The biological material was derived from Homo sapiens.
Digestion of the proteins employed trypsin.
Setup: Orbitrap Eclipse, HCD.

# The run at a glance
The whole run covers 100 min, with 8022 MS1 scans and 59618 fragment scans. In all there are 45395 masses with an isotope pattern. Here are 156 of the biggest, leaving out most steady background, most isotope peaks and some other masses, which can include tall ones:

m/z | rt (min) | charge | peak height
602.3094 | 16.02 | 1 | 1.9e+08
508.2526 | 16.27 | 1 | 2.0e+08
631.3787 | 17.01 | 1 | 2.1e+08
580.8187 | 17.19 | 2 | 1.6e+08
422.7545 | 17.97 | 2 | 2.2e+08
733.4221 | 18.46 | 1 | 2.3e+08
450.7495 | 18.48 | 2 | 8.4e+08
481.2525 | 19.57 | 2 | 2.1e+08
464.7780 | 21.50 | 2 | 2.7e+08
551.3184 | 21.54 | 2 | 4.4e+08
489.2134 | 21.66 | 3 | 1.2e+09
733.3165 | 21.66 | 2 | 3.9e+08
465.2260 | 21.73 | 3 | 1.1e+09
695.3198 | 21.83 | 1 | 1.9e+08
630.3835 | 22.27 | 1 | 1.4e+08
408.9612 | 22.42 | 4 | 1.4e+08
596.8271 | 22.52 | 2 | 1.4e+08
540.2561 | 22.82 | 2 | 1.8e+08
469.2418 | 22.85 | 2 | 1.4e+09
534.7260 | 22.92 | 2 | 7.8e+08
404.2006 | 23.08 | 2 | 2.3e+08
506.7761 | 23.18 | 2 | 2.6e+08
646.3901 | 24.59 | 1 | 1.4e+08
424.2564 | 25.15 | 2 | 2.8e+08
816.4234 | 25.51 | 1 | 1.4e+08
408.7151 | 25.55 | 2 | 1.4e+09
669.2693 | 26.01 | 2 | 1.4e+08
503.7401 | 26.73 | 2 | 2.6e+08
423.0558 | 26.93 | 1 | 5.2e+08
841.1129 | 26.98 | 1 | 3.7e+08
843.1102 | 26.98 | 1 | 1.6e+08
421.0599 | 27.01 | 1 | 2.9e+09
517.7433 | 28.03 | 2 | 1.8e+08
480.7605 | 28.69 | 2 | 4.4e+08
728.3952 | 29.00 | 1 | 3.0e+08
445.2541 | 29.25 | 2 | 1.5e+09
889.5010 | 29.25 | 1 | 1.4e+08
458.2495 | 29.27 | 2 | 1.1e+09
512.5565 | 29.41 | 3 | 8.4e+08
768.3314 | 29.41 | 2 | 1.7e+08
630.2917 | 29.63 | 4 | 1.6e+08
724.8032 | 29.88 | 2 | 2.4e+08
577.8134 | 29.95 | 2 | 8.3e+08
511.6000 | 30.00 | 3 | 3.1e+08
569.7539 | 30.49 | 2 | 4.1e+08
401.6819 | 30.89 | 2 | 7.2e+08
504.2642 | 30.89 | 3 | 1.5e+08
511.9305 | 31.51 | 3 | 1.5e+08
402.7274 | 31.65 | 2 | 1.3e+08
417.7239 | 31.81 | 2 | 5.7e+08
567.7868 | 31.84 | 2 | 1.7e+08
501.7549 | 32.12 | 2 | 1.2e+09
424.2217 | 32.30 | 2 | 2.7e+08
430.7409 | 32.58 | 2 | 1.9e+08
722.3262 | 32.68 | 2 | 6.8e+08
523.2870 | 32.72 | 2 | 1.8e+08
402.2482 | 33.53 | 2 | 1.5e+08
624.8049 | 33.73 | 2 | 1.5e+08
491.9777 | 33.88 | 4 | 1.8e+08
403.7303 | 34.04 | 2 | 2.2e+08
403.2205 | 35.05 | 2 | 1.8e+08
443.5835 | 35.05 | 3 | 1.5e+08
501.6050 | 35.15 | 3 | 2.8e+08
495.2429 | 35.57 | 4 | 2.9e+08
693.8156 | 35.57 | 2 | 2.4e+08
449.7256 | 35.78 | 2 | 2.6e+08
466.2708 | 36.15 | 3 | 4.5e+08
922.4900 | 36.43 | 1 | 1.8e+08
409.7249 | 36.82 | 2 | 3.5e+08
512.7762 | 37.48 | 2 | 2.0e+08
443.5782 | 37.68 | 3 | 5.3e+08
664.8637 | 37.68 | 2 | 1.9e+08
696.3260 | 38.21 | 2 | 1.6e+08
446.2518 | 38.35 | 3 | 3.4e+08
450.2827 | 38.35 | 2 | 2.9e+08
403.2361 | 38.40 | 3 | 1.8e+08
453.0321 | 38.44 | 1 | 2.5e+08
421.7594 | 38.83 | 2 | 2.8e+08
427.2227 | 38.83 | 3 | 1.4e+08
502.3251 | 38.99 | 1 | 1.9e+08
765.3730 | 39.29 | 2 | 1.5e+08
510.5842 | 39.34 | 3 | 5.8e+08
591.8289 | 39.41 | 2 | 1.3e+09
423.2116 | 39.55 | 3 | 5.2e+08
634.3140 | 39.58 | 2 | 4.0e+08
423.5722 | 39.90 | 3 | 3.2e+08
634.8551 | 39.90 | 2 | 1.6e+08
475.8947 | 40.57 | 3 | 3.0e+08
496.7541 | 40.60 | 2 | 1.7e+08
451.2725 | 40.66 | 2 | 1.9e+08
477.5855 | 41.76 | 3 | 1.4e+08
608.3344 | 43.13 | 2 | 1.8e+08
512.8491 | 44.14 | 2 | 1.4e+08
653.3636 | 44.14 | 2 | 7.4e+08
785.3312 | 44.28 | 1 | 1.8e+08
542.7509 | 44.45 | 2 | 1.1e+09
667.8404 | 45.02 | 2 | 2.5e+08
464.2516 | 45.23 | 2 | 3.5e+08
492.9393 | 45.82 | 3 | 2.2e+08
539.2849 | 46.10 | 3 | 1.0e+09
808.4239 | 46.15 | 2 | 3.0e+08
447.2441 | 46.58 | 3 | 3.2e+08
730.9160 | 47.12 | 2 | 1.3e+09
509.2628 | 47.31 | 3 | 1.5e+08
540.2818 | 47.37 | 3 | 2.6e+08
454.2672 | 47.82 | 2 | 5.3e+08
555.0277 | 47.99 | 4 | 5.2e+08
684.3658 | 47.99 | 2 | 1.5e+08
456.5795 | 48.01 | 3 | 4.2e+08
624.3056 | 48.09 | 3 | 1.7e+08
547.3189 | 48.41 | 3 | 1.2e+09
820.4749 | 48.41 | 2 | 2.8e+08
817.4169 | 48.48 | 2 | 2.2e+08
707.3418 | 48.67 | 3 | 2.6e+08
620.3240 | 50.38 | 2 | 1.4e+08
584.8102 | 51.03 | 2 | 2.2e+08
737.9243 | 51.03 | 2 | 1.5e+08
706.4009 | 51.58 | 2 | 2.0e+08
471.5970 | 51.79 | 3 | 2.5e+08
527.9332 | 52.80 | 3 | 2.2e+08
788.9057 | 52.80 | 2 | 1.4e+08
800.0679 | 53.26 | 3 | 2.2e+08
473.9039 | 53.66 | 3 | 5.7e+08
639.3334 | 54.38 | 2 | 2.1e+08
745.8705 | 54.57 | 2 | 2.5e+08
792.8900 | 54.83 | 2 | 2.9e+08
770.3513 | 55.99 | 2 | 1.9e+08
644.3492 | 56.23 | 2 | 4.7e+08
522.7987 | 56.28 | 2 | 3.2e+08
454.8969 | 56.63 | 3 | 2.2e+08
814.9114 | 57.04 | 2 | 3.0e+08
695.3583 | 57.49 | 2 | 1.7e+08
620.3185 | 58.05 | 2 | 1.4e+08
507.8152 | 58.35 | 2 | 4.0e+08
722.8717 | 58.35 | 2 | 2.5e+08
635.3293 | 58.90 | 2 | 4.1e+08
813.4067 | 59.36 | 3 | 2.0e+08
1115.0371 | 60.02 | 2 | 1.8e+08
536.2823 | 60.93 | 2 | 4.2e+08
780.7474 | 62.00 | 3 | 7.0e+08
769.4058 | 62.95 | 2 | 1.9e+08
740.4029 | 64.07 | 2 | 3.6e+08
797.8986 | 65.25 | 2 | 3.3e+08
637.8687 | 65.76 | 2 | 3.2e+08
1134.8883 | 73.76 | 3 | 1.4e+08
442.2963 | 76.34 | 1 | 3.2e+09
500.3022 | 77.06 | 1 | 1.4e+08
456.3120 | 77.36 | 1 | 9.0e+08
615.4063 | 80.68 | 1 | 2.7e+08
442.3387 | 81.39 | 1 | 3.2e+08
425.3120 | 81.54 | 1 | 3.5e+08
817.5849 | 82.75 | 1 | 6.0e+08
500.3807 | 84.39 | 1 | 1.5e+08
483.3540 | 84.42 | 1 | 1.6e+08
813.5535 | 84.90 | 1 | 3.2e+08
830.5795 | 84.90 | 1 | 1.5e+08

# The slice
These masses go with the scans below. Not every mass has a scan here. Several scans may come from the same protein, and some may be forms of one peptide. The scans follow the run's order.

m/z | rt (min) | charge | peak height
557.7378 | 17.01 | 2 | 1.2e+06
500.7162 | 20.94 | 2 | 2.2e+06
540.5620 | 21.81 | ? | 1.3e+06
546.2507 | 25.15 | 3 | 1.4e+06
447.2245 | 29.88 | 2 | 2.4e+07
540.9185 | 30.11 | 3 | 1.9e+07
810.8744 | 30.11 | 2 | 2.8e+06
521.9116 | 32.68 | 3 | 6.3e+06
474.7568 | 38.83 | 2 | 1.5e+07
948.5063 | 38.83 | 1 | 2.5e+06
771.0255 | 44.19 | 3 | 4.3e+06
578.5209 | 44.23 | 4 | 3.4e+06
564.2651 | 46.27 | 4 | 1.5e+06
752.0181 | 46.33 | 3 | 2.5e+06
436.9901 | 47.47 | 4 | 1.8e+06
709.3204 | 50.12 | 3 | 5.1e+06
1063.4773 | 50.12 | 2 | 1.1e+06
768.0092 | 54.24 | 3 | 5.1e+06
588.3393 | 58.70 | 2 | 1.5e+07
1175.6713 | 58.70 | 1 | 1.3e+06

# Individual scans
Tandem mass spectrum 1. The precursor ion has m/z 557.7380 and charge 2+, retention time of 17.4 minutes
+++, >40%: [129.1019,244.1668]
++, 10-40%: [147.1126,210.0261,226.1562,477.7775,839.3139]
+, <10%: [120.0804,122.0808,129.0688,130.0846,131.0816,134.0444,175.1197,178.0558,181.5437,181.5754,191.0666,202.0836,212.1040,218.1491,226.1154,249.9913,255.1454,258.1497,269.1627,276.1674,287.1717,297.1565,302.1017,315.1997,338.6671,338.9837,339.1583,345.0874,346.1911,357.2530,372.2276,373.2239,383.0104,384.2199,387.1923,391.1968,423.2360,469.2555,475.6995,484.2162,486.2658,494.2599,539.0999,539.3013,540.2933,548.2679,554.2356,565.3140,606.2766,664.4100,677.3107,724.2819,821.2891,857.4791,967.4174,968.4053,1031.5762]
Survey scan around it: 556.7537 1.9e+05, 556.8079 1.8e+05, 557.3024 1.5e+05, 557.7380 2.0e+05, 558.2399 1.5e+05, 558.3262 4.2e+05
Sequence: FKDC(+57.02)C(+57.02)QEK [0.90]
Source protein: Vitamin D-binding protein (GC, Q3MHN5, Bos taurus), a common contaminant
Peaks accounted for: Imm-F 120.0804 | y1-H2O 129.1019 | y1-NH3 130.0846 | y1 147.1126 | b2 276.1674 | y3-NH3 387.1923 | b3 391.1968 | y5 724.2819 | y6-H2O 821.2891 | b6 839.3139

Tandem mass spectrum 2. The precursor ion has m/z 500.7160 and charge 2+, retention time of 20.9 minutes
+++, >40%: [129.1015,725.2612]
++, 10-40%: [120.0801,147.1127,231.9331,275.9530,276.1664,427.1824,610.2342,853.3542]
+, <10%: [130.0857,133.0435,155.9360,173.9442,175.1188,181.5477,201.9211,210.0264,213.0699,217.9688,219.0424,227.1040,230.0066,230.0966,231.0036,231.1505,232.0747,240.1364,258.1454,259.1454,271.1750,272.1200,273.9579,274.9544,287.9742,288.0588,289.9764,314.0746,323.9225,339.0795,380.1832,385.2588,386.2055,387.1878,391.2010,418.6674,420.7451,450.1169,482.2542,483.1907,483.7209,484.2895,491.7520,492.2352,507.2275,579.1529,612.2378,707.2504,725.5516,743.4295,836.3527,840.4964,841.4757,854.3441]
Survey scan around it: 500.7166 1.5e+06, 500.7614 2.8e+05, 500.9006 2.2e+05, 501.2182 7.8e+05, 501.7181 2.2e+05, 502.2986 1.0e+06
Compared with scan 1, this peptide measures about 114.04 Da lighter. Shared peaks include that scan's b2, b3 and y1. Shifted by that mass: that scan's b6 to 725.2612, y5 to 610.2342.
Sequence: FKDCCQEK [0.99]
Source protein: Vitamin D-binding protein (GC, Q3MHN5, Bos taurus), a common contaminant
Peaks accounted for: Imm-F 120.0801 | y1-H2O 129.1015 | y1-NH3 130.0857 | y1 147.1127 | int. DC 219.0424 | int. CQ 232.0747 | y2-H2O 258.1454 | b2-NH3 259.1454 | b2 276.1664 | y3-H2O 386.2055 | y3-NH3 387.1878 | b3 391.2010 | y7-NH3++ 418.6674 | y7++ 427.1824 | y4 507.2275 | y5 610.2342 | b6-H2O 707.2504 | b6 725.2612 | y7 853.3542

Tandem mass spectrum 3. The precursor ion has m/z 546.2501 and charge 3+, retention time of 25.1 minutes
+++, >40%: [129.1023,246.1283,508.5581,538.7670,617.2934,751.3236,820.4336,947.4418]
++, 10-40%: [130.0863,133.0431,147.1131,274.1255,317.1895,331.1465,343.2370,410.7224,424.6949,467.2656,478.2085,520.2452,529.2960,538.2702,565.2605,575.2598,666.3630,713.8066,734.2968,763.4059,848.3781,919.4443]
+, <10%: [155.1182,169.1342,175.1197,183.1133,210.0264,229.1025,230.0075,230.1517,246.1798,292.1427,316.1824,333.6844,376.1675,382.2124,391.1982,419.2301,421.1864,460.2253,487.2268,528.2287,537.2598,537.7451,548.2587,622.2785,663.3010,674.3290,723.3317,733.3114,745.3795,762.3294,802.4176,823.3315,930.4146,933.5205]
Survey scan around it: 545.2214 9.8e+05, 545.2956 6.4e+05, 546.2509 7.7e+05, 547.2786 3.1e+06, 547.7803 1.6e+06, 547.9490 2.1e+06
Sequence: LPM(+15.99)NKDVC(+57.02)DEGNTK [0.90]
Source protein: Vitamin D-binding protein (GC, Q3MHN5, Bos taurus), a common contaminant
Peaks accounted for: y1-H2O 129.1023 | y1-NH3 130.0863 | Imm-C(cam) 133.0431 | y1 147.1131 | y2-H2O 230.1517 | y4 419.2301 | y13+++ 508.5581 | y5 548.2587 | y6 663.3010 | y12++ 713.8066 | y13++ 762.3294 | y7 823.3315

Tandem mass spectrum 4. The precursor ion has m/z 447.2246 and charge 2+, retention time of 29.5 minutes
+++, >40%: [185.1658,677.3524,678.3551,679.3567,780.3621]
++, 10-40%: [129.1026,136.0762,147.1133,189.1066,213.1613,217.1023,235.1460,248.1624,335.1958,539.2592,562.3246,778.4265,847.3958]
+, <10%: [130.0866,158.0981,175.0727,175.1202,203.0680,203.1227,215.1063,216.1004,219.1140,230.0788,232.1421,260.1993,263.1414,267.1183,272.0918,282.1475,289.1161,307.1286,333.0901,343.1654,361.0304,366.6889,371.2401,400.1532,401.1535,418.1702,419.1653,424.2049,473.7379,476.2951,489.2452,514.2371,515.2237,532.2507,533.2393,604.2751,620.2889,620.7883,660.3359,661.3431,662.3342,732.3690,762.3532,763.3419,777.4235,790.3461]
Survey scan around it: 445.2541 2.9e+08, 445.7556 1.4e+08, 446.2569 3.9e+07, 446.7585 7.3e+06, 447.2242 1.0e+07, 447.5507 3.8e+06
Sequence: LCDNLSTK [0.99]
Source protein: Vitamin D-binding protein (GC, Q3MHN5, Bos taurus), a common contaminant
Peaks accounted for: y1-H2O 129.1026 | y1-NH3 130.0866 | y1 147.1133 | a2 189.1066 | b2 217.1023 | y2 248.1624 | int. CDN 333.0901 | y3 335.1958 | int. DNL 343.1654 | y5 562.3246 | y6 677.3524 | y7-H2O 762.3532 | y7-NH3 763.3419 | y7 780.3621

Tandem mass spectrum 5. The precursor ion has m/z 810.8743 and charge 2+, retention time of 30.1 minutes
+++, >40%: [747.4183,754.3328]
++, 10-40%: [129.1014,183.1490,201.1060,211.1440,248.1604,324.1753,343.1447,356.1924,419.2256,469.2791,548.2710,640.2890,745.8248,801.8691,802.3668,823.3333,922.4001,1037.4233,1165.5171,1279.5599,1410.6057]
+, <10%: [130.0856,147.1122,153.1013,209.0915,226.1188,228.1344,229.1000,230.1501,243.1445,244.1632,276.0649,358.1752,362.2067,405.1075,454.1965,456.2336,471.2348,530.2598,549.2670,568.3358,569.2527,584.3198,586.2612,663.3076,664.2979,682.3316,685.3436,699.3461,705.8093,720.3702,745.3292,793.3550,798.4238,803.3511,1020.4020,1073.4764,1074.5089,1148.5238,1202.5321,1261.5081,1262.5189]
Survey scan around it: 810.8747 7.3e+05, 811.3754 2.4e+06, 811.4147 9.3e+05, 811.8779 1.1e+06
Compared with scan 3, this peptide measures about 15.99 Da lighter. Recurring here: scan 3's y1, y4, y5, y6 and y7. Shifted by that mass, divided by the ion's charge: that scan's y12++ to 705.8093, y13++ to 754.3328.
Sequence: LPMNKDVC(+57.02)DEGNTK [0.99]
Source protein: Vitamin D-binding protein (GC, Q3MHN5, Bos taurus), a common contaminant
Peaks accounted for: y1-H2O 129.1014 | y1-NH3 130.0856 | y1 147.1122 | a2 183.1490 | int. PM-CO 201.1060 | b2 211.1440 | int. PM 229.1000 | y2-H2O 230.1501 | int. NK 243.1445 | y2 248.1604 | int. C(+57.02)D 276.0649 | b3-H2O 324.1753 | int. PMN 343.1447 | int. NKD 358.1752 | y3 362.2067 | int. C(+57.02)DE 405.1075 | y4 419.2256 | b4 456.2336 | y5-H2O 530.2598 | y5 548.2710 | b5 584.3198 | y11++ 640.2890 | y6 663.3076 | b6-NH3 682.3316 | b6 699.3461 | y12++ 705.8093 | y13-H2O++ 745.3292 | y13-NH3++ 745.8248 | y13++ 754.3328 | b7 798.4238 | precursor-H2O++ 801.8691 | precursor-NH3++ 802.3668 | y7 823.3333 | y8 922.4001 | y9-NH3 1020.4020 | y9 1037.4233 | b9 1073.4764 | y10 1165.5171 | b10 1202.5321 | y11-NH3 1262.5189 | y11 1279.5599 | y12 1410.6057

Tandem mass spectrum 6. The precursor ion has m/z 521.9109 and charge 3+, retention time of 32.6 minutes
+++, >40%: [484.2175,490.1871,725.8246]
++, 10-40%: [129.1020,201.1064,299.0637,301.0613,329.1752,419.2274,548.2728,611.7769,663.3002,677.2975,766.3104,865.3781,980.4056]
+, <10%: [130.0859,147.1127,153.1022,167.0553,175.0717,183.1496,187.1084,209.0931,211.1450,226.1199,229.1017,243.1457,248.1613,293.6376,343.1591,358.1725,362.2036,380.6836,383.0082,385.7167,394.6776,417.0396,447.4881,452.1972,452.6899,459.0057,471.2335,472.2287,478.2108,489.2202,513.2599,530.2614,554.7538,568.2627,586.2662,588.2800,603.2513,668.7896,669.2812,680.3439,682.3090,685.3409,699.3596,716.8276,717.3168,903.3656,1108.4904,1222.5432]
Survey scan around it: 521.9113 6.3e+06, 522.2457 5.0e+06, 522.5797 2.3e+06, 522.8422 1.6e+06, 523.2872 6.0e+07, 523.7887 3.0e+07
Against scan 5, the neutral mass is about 57.02 Da lighter. Recurring here: that scan's b2, b6, y1, y2, y3, y4, y5 and y6. Moved by the same mass: that scan's y7 to 766.3104, y8 to 865.3781, y9 to 980.4056, y10 to 1108.4904, y11 to 1222.5432.
Sequence: LPMNKDVCDEGNTK [0.99]
Source protein: Vitamin D-binding protein (GC, Q3MHN5, Bos taurus), a common contaminant
Peaks accounted for: y1-H2O 129.1020 | y1-NH3 130.0859 | y1 147.1127 | a2 183.1496 | int. PM-CO 201.1064 | b2 211.1450 | int. PM 229.1017 | int. NK 243.1457 | y2 248.1613 | int. NKD 358.1725 | y3 362.2036 | y4 419.2274 | y13+++ 484.2175 | y5-H2O 530.2614 | y5 548.2728 | y10++ 554.7538 | int. PMNKD 586.2662 | y11++ 611.7769 | y6 663.3002 | y12-NH3++ 668.7896 | y12++ 677.2975 | int. PMNKDV 685.3409 | b6 699.3596 | y13-H2O++ 716.8276 | y13-NH3++ 717.3168 | y13++ 725.8246 | y7 766.3104 | y8 865.3781 | y9 980.4056 | y10 1108.4904 | y11 1222.5432

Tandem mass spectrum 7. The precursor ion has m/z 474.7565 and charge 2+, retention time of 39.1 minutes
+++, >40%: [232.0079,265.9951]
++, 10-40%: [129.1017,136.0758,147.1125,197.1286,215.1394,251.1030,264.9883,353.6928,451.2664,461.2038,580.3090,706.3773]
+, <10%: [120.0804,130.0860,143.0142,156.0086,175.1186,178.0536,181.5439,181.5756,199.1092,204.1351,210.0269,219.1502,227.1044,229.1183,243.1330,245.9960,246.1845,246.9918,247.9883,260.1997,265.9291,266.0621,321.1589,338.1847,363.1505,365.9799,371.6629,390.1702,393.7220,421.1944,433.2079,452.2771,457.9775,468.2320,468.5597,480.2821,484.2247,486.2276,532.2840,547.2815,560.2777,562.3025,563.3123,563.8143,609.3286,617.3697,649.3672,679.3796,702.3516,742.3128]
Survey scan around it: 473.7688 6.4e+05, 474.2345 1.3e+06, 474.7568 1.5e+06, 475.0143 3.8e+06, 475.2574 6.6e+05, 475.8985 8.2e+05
Sequence: ELPEYAVK [0.98]
Source protein: Vitamin D-binding protein (GC, Q3MHN5, Bos taurus), a common contaminant
Peaks accounted for: y1-H2O 129.1017 | y1-NH3 130.0860 | Imm-Y 136.0758 | y1 147.1125 | a2 215.1394 | b2 243.1330 | y2 246.1845 | y6++ 353.6928 | int. PEYA 461.2038 | y4 480.2821 | y5 609.3286 | y6 706.3773

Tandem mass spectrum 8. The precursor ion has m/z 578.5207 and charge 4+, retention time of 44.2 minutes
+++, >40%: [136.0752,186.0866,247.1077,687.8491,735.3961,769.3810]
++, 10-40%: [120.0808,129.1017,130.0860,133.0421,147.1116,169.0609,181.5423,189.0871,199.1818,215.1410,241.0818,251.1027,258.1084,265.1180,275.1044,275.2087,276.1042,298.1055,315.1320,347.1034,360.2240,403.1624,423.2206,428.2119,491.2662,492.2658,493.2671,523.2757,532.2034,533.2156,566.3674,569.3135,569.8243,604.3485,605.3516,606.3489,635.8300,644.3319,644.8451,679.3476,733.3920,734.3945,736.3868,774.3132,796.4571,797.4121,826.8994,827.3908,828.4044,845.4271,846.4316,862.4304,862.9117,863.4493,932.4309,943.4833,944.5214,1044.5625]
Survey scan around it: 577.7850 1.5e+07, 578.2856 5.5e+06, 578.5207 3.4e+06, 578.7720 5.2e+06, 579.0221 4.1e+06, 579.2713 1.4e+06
Sequence: GQELC(+57.02)ADYSENTFTEYKKK [0.99]
Source protein: Vitamin D-binding protein (GC, Q3MHN5, Bos taurus), a common contaminant
Peaks accounted for: Imm-F 120.0808 | y1-H2O 129.1017 | y1-NH3 130.0860 | Imm-C(cam) 133.0421 | Imm-Y 136.0752 | y1 147.1116 | b2-NH3 169.0609 | b2 186.0866 | y2 275.2087 | b3-NH3 298.1055 | b3 315.1320 | int. C(+57.02)AD 347.1034 | int. ELC(+57.02) 403.1624 | b4 428.2119 | y4 566.3674 | y10-NH3++ 635.8300 | y10++ 644.3319 | y11-NH3++ 679.3476 | y11++ 687.8491 | y12++ 769.3810 | b7 774.3132 | y6 796.4571 | y13++ 826.8994 | y8 1044.5625
Apparently also in the isolation window: EYQELMNVK (2+), giving y3 360.2240 | y4 491.2662 | y5 604.3485 | y6 733.3920

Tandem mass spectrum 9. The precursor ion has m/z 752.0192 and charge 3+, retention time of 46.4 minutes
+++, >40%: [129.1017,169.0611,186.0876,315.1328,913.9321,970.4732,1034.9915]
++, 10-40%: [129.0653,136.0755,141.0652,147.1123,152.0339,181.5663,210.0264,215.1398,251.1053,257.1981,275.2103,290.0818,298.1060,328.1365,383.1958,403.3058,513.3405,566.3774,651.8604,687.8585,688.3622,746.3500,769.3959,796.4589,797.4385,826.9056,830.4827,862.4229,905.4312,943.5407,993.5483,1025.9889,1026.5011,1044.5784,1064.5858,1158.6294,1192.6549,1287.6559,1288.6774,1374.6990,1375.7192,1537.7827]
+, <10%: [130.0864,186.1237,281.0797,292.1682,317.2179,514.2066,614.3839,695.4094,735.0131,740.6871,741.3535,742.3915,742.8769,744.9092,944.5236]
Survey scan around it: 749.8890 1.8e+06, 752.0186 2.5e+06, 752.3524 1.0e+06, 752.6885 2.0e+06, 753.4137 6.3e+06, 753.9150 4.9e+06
Against scan 8, the neutral mass is about 57.02 Da lighter. The peaks in common include that scan's y1, y2, y4, y6, y8, y11++, y12++ and y13++.
Sequence: GQELCADYSENTFTEYKKK [0.99]
Source protein: Vitamin D-binding protein (GC, Q3MHN5, Bos taurus), a common contaminant
Peaks accounted for: y1-NH3 130.0864 | Imm-Y 136.0755 | y1 147.1123 | b2-NH3 169.0611 | b2 186.0876 | int. YS 251.1053 | y2-H2O 257.1981 | y2 275.2103 | int. CAD 290.0818 | int. YK 292.1682 | b3-NH3 298.1060 | b3 315.1328 | y3 403.3058 | b5-NH3 514.2066 | y4 566.3774 | y11++ 687.8585 | y11++ isotope 688.3622 | y5 695.4094 | precursor-NH3+++ 746.3500 | y12++ 769.3959 | y6 796.4589 | y13++ 826.9056 | y14++ 862.4229 | y15++ 913.9321 | y7 943.5407 | y16++ 970.4732 | y17-H2O++ 1025.9889 | y17++ 1034.9915 | y8 1044.5784 | y9 1158.6294 | y10 1287.6559 | y11 1374.6990 | y12 1537.7827

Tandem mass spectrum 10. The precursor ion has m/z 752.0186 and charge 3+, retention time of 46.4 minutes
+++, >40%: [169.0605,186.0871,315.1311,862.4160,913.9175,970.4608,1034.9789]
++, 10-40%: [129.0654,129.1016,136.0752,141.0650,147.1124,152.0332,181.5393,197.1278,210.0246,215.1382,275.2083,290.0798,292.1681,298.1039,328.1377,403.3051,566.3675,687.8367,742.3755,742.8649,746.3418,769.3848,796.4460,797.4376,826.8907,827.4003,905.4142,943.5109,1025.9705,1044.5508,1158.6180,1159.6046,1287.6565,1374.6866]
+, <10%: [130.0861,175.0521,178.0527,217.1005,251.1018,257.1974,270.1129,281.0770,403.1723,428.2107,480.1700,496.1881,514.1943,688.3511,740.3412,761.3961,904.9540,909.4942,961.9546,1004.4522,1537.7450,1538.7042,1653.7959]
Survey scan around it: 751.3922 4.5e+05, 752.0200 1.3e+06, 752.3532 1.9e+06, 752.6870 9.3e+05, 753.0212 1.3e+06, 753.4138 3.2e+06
The same precursor as scan 9 and at about the same time. The peaks in common include scan 9's y10, y11, y12++, y13++, y14++, y15++, y16++ and y17++.
Sequence: GQELCADYSENTFTEYKKK [0.99]
Source protein: Vitamin D-binding protein (GC, Q3MHN5, Bos taurus), a common contaminant
Peaks accounted for: y1-H2O 129.1016 | y1-NH3 130.0861 | Imm-Y 136.0752 | y1 147.1124 | b2-NH3 169.0605 | int. CA 175.0521 | b2 186.0871 | int. LC 217.1005 | int. YS 251.1018 | y2-H2O 257.1974 | y2 275.2083 | int. CAD 290.0798 | b3-NH3 298.1039 | b3 315.1311 | y3 403.3051 | b4 428.2107 | b5-NH3 514.1943 | y4 566.3675 | y11++ 687.8367 | precursor-NH3+++ 746.3418 | y12++ 769.3848 | y6 796.4460 | y13++ 826.8907 | y14++ 862.4160 | y15-NH3++ 905.4142 | y15++ 913.9175 | y7 943.5109 | y16-NH3++ 961.9546 | y16++ 970.4608 | y17-H2O++ 1025.9705 | y17++ 1034.9789 | y9 1158.6180 | y10 1287.6565 | y11 1374.6866 | y12 1537.7450

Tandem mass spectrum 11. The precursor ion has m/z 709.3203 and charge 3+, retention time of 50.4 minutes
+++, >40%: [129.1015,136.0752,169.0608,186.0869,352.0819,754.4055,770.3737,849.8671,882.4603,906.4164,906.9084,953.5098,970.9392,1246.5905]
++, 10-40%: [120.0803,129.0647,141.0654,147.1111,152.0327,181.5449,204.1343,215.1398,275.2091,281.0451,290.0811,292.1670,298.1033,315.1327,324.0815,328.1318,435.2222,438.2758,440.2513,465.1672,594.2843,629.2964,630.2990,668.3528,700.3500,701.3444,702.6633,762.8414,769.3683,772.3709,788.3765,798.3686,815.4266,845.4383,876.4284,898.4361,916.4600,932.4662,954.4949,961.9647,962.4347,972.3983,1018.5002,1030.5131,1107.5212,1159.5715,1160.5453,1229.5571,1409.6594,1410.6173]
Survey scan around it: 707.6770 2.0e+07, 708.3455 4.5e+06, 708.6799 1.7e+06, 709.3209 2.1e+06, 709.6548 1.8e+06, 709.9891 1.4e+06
Compared with scan 10, the neutral mass is about 128.09 Da lighter. The peaks in common include that scan's b2, b3, y1 and y2. Shifted by that mass: scan 10's y4 to 438.2758 (y3 here), y6 to 668.3528 (y5 here), y7 to 815.4266 (y6 here), y9 to 1030.5131 (y8 here), y10 to 1159.5715 (y9 here).
Sequence: GQELCADYSENTFTEYKK [0.99]
Source protein: Vitamin D-binding protein (GC, Q3MHN5, Bos taurus), a common contaminant
Peaks accounted for: Imm-F 120.0803 | y1-H2O 129.1015 | Imm-Y 136.0752 | y1 147.1111 | b2-NH3 169.0608 | b2 186.0869 | y2 275.2091 | int. CAD 290.0811 | int. YK 292.1670 | b3-NH3 298.1033 | b3 315.1327 | y3 438.2758 | y5 668.3528 | y12++ 762.8414 | y13++ 798.3686 | y6 815.4266 | y14++ 849.8671 | y15++ 906.4164 | y7 916.4600 | y16-NH3++ 962.4347 | y16++ 970.9392 | y8 1030.5131 | y9 1159.5715 | y10-NH3 1229.5571 | y10 1246.5905 | y11 1409.6594

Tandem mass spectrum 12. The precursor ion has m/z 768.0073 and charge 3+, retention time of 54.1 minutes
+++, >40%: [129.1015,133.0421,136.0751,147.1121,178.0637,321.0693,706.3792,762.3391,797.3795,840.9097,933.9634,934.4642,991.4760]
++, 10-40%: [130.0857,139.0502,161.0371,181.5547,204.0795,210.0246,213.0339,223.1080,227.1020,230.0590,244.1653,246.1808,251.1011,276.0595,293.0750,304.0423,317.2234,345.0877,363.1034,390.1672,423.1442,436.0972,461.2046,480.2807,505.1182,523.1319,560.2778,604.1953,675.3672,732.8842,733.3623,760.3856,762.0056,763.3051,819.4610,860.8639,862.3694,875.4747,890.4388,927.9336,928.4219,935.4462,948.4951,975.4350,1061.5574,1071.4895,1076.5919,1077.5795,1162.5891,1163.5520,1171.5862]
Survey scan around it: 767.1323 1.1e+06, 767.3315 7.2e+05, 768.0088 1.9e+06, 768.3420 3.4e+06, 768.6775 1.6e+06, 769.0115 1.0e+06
Compared with scan 7, this peptide measures about 1353.50 Da heavier. Shared peaks include that scan's y1, y2, y4 and y6.
Sequence: C(+57.02)C(+57.02)DSVSEDC(+57.02)IKELPEYAVK [0.99]
Source protein: Vitamin D-binding protein (GC, Q3MHN5, Bos taurus), a common contaminant
Peaks accounted for: y1-H2O 129.1015 | y1-NH3 130.0857 | a1 133.0421 | Imm-Y 136.0751 | y1 147.1121 | int. PE 227.1020 | y2 246.1808 | a2 293.0750 | y3 317.2234 | b2 321.0693 | int. PEY 390.1672 | b3 436.0972 | int. PEYA 461.2046 | y4 480.2807 | b4-H2O 505.1182 | b4 523.1319 | b5-H2O 604.1953 | y11++ 675.3672 | y6 706.3792 | y12++ 732.8842 | precursor-H2O+++ 762.0056 | precursor-NH3+++ 762.3391 | y13++ 797.3795 | y7 819.4610 | y14++ 840.9097 | y15++ 890.4388 | y16++ 933.9634 | y16++ isotope 934.4642 | y8 948.4951 | y17++ 991.4760 | y18++ 1071.4895 | y9 1076.5919

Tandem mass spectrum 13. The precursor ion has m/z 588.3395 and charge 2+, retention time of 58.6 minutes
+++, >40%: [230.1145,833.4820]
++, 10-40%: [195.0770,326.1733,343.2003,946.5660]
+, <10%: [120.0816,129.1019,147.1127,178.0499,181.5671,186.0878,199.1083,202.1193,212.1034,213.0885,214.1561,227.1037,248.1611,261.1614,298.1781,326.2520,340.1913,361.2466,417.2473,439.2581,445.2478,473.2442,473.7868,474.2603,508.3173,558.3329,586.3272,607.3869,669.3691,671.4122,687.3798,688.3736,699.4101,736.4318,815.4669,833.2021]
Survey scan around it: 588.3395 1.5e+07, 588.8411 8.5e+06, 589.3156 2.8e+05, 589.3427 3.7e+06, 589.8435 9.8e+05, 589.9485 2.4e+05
Sequence: TQIPEVFLTK [0.99]
Source protein: Vitamin D-binding protein (GC, Q3MHN5, Bos taurus), a common contaminant
Peaks accounted for: Imm-F 120.0816 | y1-H2O 129.1019 | y1 147.1127 | int. PE-CO 199.1083 | a2 202.1193 | b2-H2O 212.1034 | b2-NH3 213.0885 | int. PE 227.1037 | b2 230.1145 | y2 248.1611 | int. FL 261.1614 | b3-NH3 326.1733 | int. IPE 340.1913 | b3 343.2003 | y3 361.2466 | y7++ 417.2473 | int. IPEV 439.2581 | int. PEVF 473.2442 | y8++ 473.7868 | y4 508.3173 | int. PEVFL 586.3272 | y5 607.3869 | int. PEVFLT 687.3798 | y6 736.4318 | y7-H2O 815.4669 | y7 833.4820 | y8 946.5660

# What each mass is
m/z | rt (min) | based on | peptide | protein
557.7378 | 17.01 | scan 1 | FKDC(+57.02)C(+57.02)QEK | GC of Bos taurus, a contaminant
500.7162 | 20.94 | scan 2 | FKDCCQEK | GC of Bos taurus, a contaminant
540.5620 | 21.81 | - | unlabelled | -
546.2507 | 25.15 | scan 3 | LPM(+15.99)NKDVC(+57.02)DEGNTK | GC of Bos taurus, a contaminant
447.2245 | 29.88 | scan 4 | LCDNLSTK | GC of Bos taurus, a contaminant
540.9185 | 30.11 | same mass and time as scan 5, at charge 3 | LPMNKDVC(+57.02)DEGNTK | GC of Bos taurus, a contaminant
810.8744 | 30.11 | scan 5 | LPMNKDVC(+57.02)DEGNTK | GC of Bos taurus, a contaminant
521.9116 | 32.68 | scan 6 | LPMNKDVCDEGNTK | GC of Bos taurus, a contaminant
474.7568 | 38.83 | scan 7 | ELPEYAVK | GC of Bos taurus, a contaminant
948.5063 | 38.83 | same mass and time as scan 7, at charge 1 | ELPEYAVK | GC of Bos taurus, a contaminant
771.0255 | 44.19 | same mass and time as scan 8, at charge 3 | GQELC(+57.02)ADYSENTFTEYKKK | GC of Bos taurus, a contaminant
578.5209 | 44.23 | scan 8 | GQELC(+57.02)ADYSENTFTEYKKK | GC of Bos taurus, a contaminant
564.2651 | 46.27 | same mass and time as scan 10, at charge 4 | GQELCADYSENTFTEYKKK | GC of Bos taurus, a contaminant
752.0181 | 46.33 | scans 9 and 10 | GQELCADYSENTFTEYKKK | GC of Bos taurus, a contaminant
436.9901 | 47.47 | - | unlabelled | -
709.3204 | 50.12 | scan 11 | GQELCADYSENTFTEYKK | GC of Bos taurus, a contaminant
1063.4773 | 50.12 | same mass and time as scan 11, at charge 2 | GQELCADYSENTFTEYKK | GC of Bos taurus, a contaminant
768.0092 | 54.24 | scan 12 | C(+57.02)C(+57.02)DSVSEDC(+57.02)IKELPEYAVK | GC of Bos taurus, a contaminant
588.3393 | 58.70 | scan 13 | TQIPEVFLTK | GC of Bos taurus, a contaminant
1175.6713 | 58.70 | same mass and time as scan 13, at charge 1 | TQIPEVFLTK | GC of Bos taurus, a contaminant

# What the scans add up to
- Scans 1, 2, 3, 4, 5, 6, 7, 8, 9, 10, 11, 12 and 13: 8 peptides of Vitamin D-binding protein (GC, Q3MHN5, Bos taurus), a common contaminant. These scans cover residues 265-291, 295-302, 327-340, 353-362 and 402-420 of its 474 residues.